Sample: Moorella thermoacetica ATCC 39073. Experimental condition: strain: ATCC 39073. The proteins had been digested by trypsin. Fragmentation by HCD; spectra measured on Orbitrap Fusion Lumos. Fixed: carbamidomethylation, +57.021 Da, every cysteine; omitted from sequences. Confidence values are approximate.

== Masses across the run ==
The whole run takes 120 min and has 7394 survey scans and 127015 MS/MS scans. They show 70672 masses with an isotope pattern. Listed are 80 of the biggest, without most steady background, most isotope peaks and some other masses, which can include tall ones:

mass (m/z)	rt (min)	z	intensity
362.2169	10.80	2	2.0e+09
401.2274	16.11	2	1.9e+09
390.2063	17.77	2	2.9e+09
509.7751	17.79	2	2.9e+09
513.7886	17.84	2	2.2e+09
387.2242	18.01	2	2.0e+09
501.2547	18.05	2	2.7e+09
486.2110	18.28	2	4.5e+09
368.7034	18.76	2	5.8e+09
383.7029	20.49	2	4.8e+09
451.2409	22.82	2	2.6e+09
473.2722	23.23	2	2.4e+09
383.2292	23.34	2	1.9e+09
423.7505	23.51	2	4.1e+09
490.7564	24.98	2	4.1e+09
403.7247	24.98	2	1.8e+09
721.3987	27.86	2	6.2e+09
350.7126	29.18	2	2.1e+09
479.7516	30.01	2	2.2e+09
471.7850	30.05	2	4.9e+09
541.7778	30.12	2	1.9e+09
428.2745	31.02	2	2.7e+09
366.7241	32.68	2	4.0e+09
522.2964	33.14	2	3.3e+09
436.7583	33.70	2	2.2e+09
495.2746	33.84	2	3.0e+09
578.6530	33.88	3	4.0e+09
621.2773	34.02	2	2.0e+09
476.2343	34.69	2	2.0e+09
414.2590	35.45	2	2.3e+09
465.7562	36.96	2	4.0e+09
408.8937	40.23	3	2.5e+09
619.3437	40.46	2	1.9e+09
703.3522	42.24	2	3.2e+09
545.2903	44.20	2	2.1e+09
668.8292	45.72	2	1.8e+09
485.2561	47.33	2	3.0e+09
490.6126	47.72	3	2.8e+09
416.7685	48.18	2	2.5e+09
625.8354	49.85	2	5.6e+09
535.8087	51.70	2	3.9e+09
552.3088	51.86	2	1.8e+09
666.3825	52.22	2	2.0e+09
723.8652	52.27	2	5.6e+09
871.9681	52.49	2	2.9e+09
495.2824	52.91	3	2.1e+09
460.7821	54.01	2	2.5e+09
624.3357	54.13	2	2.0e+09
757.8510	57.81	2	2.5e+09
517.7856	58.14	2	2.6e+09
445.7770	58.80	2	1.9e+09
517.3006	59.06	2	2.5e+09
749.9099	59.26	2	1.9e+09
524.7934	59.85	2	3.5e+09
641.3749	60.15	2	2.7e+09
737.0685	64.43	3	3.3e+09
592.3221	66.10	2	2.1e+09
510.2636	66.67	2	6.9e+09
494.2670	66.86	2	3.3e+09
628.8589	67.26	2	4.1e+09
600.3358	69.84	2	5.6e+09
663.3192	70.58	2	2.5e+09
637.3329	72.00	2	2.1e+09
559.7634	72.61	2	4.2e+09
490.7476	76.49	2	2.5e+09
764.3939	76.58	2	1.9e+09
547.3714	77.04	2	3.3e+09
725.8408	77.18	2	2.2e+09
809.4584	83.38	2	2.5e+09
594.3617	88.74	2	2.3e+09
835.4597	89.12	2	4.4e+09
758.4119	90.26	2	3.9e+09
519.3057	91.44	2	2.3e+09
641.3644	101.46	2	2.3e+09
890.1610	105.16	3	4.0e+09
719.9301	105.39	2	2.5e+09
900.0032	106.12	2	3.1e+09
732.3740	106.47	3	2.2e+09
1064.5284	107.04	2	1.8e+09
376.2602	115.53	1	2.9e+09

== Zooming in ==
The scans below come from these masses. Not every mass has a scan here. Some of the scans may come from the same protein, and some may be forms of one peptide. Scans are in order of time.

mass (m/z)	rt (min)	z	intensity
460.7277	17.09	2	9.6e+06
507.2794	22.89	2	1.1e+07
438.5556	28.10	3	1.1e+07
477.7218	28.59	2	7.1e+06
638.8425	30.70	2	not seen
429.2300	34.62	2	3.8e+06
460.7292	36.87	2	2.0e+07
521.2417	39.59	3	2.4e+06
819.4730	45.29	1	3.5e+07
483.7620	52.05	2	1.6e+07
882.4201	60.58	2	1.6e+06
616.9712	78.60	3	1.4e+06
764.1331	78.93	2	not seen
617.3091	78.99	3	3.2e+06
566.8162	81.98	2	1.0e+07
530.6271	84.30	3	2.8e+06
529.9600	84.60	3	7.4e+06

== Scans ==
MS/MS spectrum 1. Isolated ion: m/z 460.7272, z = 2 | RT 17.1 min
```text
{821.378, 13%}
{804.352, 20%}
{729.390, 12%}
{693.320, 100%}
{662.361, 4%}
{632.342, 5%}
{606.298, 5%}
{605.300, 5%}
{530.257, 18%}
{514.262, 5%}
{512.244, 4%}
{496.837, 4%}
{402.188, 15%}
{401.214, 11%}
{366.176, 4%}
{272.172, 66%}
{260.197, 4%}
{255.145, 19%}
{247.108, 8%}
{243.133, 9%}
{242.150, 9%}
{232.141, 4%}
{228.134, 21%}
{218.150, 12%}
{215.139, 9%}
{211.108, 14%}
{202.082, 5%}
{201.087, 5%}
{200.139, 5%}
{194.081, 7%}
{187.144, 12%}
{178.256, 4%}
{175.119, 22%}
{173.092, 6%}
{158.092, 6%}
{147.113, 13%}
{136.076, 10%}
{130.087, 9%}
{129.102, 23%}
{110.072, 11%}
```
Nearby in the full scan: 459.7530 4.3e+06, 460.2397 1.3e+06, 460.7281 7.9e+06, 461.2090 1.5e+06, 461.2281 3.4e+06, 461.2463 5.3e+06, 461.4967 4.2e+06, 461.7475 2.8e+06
Match: VQYEEPR (99%)
Source protein: Acylphosphatase (acyP, Q2RJ59)
Explained peaks:
* 136.076 = Imm-Y
* 158.092 = y1-NH3
* 175.119 = y1
* 200.139 = a2
* 211.108 = b2-NH3
* 228.134 = b2
* 255.145 = y2-NH3
* 272.172 = y2
* 401.214 = y3
* 402.188 = y6-H2O(2+)
* 512.244 = y4-H2O
* 530.257 = y4
* 693.320 = y5
* 804.352 = y6-NH3
* 821.378 = y6

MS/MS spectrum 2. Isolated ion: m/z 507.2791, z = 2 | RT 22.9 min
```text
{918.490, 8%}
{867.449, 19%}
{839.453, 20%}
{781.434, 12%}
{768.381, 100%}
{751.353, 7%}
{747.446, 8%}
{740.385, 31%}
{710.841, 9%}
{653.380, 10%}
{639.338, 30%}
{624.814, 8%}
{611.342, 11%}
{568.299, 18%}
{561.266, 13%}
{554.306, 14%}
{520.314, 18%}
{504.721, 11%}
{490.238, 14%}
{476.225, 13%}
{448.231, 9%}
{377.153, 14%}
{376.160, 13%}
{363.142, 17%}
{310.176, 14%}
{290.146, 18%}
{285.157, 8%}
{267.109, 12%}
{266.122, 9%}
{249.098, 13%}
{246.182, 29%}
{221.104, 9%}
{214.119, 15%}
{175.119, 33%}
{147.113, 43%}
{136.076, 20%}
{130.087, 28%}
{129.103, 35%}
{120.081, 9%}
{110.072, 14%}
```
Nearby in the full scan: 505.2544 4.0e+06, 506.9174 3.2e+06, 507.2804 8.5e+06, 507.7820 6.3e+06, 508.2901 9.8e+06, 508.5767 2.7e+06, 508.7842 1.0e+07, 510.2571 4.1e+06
Match: RGPAWAEVK (99%)
Source protein: Acylphosphatase (acyP, Q2RJ59)
Explained peaks:
* 129.103 = y1-H2O
* 130.087 = y1-NH3
* 147.113 = y1
* 246.182 = y2
* 568.299 = b5
* 611.342 = a6
* 639.338 = b6
* 740.385 = a7
* 751.353 = b7-NH3
* 768.381 = b7
* 839.453 = a8
* 867.449 = b8

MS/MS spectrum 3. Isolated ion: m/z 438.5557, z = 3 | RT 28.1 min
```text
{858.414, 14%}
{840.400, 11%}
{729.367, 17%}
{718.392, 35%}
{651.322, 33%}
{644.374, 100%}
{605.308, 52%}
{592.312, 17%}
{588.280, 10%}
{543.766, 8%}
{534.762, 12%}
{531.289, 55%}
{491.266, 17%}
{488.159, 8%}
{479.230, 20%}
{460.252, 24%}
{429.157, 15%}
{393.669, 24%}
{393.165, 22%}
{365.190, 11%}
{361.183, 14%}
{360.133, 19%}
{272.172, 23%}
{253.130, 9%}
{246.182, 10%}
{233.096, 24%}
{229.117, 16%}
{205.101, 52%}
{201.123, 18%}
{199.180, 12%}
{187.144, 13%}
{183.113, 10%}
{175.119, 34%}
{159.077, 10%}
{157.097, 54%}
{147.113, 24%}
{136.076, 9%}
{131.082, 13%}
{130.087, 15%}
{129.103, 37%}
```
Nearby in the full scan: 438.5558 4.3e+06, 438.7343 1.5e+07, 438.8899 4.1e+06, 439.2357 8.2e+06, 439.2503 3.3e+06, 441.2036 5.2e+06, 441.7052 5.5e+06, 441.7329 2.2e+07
Match: AGVEVEHLSGGMK (99%)
Source protein: ABC transporter related protein (Moth_0874, Q2RK48)
Explained peaks:
* 129.103 = y1-H2O
* 130.087 = y1-NH3
* 147.113 = y1
* 365.190 = y7(2+)
* 479.230 = y5
* 534.762 = y10-H2O(2+)
* 543.766 = y10(2+)
* 592.312 = y6
* 729.367 = y7
* 840.400 = y8-H2O
* 858.414 = y8

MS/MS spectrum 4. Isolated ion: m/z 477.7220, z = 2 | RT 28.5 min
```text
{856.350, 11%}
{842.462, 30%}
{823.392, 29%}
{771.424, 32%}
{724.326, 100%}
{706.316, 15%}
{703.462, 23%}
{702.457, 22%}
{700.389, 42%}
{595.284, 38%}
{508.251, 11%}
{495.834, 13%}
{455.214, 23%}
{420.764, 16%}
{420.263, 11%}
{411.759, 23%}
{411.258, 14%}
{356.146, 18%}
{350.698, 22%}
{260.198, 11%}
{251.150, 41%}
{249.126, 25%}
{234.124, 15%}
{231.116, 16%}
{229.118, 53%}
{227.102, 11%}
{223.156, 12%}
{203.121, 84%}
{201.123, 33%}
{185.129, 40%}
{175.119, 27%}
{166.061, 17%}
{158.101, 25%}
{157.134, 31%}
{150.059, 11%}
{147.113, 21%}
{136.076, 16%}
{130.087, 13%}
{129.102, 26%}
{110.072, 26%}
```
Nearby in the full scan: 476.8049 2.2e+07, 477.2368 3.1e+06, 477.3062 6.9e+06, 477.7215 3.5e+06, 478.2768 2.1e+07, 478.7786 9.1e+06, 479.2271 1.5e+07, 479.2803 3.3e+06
Match: MVESFGER (99%)
Source protein: DUF1819 family protein (Moth_0642, Q2RKR9)
Explained peaks:
* 175.119 = y1
* 203.121 = a2
* 231.116 = b2
* 508.251 = y4
* 595.284 = y5
* 706.316 = y6-H2O
* 724.326 = y6
* 823.392 = y7

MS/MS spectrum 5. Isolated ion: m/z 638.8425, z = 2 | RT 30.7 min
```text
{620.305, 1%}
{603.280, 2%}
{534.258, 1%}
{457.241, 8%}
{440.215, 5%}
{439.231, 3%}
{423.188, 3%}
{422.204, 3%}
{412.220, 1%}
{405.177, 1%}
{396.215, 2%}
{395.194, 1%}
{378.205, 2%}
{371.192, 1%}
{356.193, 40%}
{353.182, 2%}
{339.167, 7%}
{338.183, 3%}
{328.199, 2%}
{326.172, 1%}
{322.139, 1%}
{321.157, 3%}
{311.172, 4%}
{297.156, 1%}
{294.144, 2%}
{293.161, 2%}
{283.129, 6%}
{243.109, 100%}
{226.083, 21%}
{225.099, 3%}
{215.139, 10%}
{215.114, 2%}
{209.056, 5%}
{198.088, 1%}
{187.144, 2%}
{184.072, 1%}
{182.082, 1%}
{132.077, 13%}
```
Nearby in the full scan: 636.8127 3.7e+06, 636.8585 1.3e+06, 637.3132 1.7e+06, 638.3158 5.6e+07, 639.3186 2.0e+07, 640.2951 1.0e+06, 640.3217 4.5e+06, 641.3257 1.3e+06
Match: INDQTLTGTVSK (60%); else other (40%)
Source protein: Flagellar hook capping protein (Moth_0777, Q2RKE4), if the peptide is right
Explained peaks: none

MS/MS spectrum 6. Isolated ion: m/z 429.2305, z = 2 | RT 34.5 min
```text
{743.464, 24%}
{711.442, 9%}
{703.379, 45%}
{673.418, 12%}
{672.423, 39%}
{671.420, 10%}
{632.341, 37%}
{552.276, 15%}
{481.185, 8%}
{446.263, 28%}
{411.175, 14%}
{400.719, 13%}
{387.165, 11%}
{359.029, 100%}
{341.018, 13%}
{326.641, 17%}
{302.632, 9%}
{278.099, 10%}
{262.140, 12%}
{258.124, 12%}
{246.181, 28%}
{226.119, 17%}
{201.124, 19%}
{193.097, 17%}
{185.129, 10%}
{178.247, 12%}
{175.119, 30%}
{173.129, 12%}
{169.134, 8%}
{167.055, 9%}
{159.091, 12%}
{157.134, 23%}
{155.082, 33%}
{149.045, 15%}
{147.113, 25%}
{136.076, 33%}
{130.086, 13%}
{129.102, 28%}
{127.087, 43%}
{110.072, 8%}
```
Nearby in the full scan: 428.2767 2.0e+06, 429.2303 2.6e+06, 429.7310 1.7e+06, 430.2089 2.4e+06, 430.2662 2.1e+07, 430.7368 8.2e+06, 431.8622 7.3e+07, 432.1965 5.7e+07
Match: GPAWAEVK (99%)
Source protein: Acylphosphatase (acyP, Q2RJ59)
Explained peaks:
* 127.087 = a2
* 129.102 = y1-H2O
* 130.086 = y1-NH3
* 147.113 = y1
* 155.082 = b2
* 159.091 = Imm-W
* 226.119 = b3
* 246.181 = y2
* 387.165 = internal WAE
* 400.719 = y7(2+)
* 446.263 = y4
* 632.341 = y5
* 703.379 = y6

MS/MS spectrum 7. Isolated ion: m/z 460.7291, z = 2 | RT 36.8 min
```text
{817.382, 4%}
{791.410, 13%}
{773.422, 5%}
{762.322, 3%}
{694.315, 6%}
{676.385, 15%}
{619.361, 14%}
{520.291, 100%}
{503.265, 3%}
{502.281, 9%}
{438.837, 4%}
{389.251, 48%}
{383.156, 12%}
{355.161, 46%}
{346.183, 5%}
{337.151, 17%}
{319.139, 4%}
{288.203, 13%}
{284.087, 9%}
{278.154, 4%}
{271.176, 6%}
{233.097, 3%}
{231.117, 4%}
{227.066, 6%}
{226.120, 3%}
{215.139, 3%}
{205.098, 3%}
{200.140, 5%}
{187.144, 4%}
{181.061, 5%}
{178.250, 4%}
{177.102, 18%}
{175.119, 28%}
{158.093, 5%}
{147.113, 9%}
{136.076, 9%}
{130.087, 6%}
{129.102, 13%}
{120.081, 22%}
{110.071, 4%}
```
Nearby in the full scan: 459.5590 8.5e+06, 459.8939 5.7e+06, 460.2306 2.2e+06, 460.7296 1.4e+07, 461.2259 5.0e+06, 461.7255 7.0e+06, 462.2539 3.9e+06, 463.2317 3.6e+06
Match: VQYEEPR (60%); else other (40%)
Source protein: Acylphosphatase (acyP, Q2RJ59), if the peptide is right
Explained peaks:
* 136.076 = Imm-Y
* 158.093 = y1-NH3
* 175.119 = y1
* 200.140 = a2

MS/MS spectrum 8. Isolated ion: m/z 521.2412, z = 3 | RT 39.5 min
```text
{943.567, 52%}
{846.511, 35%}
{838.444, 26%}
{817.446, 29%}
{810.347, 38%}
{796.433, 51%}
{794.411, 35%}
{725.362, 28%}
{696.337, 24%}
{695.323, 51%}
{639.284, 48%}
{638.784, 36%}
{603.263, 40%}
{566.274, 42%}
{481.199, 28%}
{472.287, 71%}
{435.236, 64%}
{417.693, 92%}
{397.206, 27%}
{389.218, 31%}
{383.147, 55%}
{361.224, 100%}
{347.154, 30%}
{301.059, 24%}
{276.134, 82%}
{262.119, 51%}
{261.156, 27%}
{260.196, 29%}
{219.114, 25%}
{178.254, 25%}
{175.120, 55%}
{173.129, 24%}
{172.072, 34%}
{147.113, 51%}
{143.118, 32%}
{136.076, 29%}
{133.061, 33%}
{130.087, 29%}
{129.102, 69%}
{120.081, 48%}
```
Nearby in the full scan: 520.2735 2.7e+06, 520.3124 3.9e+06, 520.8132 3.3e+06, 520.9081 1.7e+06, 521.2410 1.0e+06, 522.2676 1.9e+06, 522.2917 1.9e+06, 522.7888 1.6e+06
Match: no confident match

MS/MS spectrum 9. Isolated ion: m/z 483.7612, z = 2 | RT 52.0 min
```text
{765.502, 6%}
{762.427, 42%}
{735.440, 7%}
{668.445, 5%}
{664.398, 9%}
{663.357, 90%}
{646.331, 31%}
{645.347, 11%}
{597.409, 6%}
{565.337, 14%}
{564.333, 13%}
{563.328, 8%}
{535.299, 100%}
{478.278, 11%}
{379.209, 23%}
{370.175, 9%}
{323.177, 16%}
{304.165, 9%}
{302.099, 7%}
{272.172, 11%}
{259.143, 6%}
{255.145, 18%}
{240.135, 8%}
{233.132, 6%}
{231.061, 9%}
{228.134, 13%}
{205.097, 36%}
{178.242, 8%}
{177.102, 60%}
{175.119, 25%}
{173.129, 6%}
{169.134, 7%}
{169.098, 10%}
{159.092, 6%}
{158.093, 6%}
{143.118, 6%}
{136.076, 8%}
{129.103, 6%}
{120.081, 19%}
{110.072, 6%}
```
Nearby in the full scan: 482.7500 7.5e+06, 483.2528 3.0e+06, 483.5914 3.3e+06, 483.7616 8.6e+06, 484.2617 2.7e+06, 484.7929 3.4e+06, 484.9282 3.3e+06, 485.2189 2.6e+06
Match: GFVQGVGFR (99%)
Source protein: Acylphosphatase (acyP, Q2RJ59)
Explained peaks:
* 120.081 = Imm-F
* 158.093 = y1-NH3
* 175.119 = y1
* 177.102 = a2
* 205.097 = b2
* 228.134 = internal VQ
* 304.165 = b3
* 379.209 = y3
* 478.278 = y4
* 535.299 = y5
* 646.331 = y6-NH3
* 663.357 = y6
* 762.427 = y7

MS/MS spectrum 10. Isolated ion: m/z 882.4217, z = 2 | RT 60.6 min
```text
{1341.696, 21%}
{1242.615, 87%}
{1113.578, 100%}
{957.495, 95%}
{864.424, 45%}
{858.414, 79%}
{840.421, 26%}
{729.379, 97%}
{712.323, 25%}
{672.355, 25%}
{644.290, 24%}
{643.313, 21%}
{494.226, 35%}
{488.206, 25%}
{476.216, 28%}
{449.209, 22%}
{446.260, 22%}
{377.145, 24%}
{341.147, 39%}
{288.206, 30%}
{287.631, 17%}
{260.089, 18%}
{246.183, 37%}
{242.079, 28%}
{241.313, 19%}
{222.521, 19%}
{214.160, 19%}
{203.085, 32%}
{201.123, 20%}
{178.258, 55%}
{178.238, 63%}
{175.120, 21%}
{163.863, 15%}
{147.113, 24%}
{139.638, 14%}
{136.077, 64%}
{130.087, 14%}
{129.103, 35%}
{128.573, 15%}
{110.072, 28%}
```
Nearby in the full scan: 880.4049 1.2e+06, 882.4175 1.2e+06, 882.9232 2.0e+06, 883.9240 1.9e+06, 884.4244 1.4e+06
Match: YN(deam)GSVEGVVEGPEAEVK (90%)
Source protein: Acylphosphatase (acyP, Q2RJ59)
Explained peaks:
* 129.103 = y1-H2O
* 130.087 = y1-NH3
* 136.077 = Imm-Y
* 147.113 = y1
* 242.079 = internal N(deam)GS-H2O
* 246.183 = y2
* 260.089 = internal N(deam)GS
* 446.260 = y4
* 672.355 = y6
* 729.379 = y7
* 840.421 = y8-H2O
* 858.414 = y8
* 957.495 = y9
* 1113.578 = y11
* 1242.615 = y12
* 1341.696 = y13

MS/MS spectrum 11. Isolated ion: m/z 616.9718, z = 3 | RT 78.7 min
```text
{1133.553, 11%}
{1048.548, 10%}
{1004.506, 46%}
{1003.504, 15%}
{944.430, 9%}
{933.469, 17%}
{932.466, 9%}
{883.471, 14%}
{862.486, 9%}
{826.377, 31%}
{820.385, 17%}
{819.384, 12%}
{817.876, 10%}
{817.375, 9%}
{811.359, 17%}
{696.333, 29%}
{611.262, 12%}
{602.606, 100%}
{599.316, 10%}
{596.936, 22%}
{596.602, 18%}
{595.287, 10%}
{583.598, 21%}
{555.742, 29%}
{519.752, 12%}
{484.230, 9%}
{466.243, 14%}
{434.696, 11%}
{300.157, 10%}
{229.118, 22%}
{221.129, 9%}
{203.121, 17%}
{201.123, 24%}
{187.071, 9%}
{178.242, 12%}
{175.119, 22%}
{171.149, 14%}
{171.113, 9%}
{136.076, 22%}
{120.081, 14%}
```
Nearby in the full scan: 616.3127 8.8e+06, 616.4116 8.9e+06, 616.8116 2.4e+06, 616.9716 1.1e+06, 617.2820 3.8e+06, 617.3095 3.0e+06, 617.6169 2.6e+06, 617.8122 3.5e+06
Match: MVDAYLVLHSGDFPER (50%); else other (50%)
Source protein: DUF1819 family protein (Moth_0642, Q2RKR9), if the peptide is right
Explained peaks:
* 120.081 = Imm-F
* 136.076 = Imm-Y
* 175.119 = y1
* 203.121 = a2
* 944.430 = y8

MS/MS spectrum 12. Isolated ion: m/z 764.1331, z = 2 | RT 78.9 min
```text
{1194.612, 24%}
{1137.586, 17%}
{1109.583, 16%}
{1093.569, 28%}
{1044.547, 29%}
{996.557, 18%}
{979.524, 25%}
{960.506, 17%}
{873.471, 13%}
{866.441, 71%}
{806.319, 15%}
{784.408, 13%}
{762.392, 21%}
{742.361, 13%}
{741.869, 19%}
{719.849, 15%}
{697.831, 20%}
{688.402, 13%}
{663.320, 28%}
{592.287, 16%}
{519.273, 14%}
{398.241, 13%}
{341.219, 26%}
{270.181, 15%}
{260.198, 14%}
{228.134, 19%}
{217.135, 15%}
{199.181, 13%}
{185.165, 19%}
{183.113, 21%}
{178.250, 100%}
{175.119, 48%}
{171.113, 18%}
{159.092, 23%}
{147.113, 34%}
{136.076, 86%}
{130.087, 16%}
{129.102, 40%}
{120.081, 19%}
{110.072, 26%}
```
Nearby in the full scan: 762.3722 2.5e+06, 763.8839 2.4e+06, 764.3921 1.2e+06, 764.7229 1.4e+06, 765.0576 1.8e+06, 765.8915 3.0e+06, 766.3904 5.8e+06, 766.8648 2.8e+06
Match: no confident match

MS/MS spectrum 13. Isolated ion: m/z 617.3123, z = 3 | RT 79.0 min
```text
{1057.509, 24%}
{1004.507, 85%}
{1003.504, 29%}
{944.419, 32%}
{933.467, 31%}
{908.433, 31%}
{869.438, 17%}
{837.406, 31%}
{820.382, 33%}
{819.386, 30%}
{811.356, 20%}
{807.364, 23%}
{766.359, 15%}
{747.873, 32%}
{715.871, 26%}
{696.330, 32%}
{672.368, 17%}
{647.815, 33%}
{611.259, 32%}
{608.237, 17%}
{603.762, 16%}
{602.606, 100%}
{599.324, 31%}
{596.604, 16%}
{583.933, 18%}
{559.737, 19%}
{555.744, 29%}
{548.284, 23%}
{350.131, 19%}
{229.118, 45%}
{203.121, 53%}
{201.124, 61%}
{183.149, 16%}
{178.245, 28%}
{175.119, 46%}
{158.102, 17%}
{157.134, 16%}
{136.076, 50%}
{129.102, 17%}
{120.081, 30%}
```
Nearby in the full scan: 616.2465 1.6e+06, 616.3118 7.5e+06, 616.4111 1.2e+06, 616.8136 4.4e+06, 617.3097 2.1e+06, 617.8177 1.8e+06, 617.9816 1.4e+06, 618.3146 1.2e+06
Match: MVDAYLVLHSGDFPER with an M+1 precursor (70%); else other (30%)
Source protein: DUF1819 family protein (Moth_0642, Q2RKR9), if the peptide is right
Explained peaks:
* 120.081 = Imm-F
* 136.076 = Imm-Y
* 175.119 = y1
* 203.121 = a2
* 548.284 = y4
* 807.364 = y7
* 944.419 = y8
* 1057.509 = y9

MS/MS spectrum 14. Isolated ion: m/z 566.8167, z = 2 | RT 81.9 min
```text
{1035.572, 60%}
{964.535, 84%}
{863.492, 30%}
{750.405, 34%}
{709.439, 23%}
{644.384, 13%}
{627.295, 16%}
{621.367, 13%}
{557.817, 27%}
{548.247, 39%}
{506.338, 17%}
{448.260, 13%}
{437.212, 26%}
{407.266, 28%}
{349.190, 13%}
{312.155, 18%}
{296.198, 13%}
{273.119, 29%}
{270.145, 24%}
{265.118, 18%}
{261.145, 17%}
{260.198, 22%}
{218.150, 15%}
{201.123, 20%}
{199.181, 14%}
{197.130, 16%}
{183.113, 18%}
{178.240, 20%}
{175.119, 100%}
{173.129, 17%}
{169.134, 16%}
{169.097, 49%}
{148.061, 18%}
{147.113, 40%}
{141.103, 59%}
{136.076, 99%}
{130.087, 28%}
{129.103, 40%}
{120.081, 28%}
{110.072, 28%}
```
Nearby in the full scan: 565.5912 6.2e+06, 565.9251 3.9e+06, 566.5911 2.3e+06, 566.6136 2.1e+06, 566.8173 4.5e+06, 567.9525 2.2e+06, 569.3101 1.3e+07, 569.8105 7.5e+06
Match: PATLEDVFLK (99%)
Source protein: ABC transporter related protein (Moth_0874, Q2RK48)
Explained peaks:
* 120.081 = Imm-F
* 129.103 = y1-H2O
* 130.087 = y1-NH3
* 141.103 = a2
* 147.113 = y1
* 169.097 = b2
* 260.198 = y2
* 270.145 = b3
* 407.266 = y3
* 506.338 = y4
* 557.817 = precursor-H2O(2+)
* 621.367 = y5
* 627.295 = b6
* 750.405 = y6
* 863.492 = y7
* 964.535 = y8
* 1035.572 = y9

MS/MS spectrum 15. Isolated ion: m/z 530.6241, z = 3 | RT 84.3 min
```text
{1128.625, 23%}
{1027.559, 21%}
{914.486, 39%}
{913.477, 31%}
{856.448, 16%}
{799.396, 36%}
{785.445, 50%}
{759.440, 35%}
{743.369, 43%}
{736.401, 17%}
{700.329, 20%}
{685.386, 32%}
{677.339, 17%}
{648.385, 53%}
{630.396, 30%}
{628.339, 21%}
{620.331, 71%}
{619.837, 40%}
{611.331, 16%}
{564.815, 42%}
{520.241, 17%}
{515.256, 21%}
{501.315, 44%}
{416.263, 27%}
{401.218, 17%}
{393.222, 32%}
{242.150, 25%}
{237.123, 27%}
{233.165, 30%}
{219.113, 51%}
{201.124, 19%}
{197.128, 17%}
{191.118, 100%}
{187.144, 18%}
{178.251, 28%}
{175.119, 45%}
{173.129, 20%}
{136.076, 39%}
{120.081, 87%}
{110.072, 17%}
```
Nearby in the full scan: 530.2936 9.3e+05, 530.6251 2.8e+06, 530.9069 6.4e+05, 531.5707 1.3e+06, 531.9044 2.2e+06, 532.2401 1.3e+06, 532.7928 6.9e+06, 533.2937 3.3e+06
Match: AFIQTLEHFGVVAR with an M+2 precursor (80%); else AFIQ(deam)TLEHFGVVAR with an M+1 precursor (10%)
Source protein: DUF1819 family protein (Moth_0642, Q2RKR9)
Explained peaks for the first candidate:
* 110.072 = Imm-H
* 120.081 = Imm-F
* 175.119 = y1
* 191.118 = a2
* 219.113 = b2
* 242.150 = internal IQ
* 393.222 = y7(2+)
* 501.315 = y5
* 564.815 = y10(2+)
* 619.837 = y11-H2O(2+)
* 620.331 = y11-NH3(2+)
* 648.385 = y6
* 685.386 = y12(2+)
* 785.445 = y7
* 914.486 = y8
* 1027.559 = y9
* 1128.625 = y10

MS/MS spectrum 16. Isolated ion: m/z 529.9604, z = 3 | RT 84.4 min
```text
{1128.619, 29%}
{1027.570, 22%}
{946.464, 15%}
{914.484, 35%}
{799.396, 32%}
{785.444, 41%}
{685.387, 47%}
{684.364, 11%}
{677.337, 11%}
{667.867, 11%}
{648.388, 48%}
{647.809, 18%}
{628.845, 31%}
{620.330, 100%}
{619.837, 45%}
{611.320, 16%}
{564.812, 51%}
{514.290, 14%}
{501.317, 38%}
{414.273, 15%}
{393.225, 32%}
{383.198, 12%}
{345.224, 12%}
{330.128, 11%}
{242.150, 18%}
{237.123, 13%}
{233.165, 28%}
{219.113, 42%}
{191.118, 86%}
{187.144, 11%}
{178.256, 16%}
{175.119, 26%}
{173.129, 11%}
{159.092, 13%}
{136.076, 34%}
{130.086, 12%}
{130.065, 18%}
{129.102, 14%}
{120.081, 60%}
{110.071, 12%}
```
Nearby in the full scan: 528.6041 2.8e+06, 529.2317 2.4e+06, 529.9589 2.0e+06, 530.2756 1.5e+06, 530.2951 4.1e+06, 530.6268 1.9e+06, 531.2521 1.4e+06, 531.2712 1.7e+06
Match: AFIQTLEHFGVVAR (99%)
Source protein: DUF1819 family protein (Moth_0642, Q2RKR9)
Explained peaks:
* 110.071 = Imm-H
* 120.081 = Imm-F
* 175.119 = y1
* 191.118 = a2
* 219.113 = b2
* 242.150 = internal IQ
* 345.224 = y3
* 393.225 = y7(2+)
* 501.317 = y5
* 514.290 = y9(2+)
* 564.812 = y10(2+)
* 619.837 = y11-H2O(2+)
* 620.330 = y11-NH3(2+)
* 628.845 = y11(2+)
* 648.388 = y6
* 685.387 = y12(2+)
* 785.444 = y7
* 914.484 = y8
* 1027.570 = y9
* 1128.619 = y10

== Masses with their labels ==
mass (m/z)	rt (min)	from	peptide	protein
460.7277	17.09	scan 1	VQYEEPR	acyP
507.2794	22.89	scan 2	RGPAWAEVK	acyP
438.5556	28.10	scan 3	AGVEVEHLSGGMK	ABC transporter related protein (Q2RK48)
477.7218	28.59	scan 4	MVESFGER	DUF1819 family protein (Q2RKR9)
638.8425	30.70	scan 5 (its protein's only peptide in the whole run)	INDQTLTGTVSK (uncertain)	Flagellar hook capping protein (Q2RKE4), if the peptide is right (rests on one peptide)
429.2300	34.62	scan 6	GPAWAEVK	acyP
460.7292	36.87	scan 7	VQYEEPR (uncertain)	acyP, if the peptide is right
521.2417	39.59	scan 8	unassigned	-
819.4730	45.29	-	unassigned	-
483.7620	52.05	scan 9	GFVQGVGFR	acyP
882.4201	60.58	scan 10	YN(deam)GSVEGVVEGPEAEVK	acyP
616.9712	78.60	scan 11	MVDAYLVLHSGDFPER (only a guess)	DUF1819 family protein (Q2RKR9), if the peptide is right
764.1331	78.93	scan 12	unassigned	-
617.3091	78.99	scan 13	MVDAYLVLHSGDFPER with an M+1 precursor (uncertain)	DUF1819 family protein (Q2RKR9), if the peptide is right
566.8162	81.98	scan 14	PATLEDVFLK	ABC transporter related protein (Q2RK48)
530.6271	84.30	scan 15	AFIQTLEHFGVVAR with an M+2 precursor (uncertain)	DUF1819 family protein (Q2RKR9)
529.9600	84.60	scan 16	AFIQTLEHFGVVAR	DUF1819 family protein (Q2RKR9)

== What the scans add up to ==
- Scans 1, 2, 6, 9 and 10: 5 peptides of Acylphosphatase (acyP, Q2RJ59). These scans cover residues 12-20, 40-56, 64-72 and 76-82 of its 93 residues. Scan 7 may belong here too.
- Scans 3 and 14: 2 peptides of ABC transporter related protein (Moth_0874, Q2RK48). These scans cover residues 135-147 and 296-305 of its 312 residues.
- Scans 4, 15 and 16: 2 peptides of DUF1819 family protein (Moth_0642, Q2RKR9). These scans cover residues 131-138 and 147-160 of its 246 residues. Scans 11 and 13 may belong here too.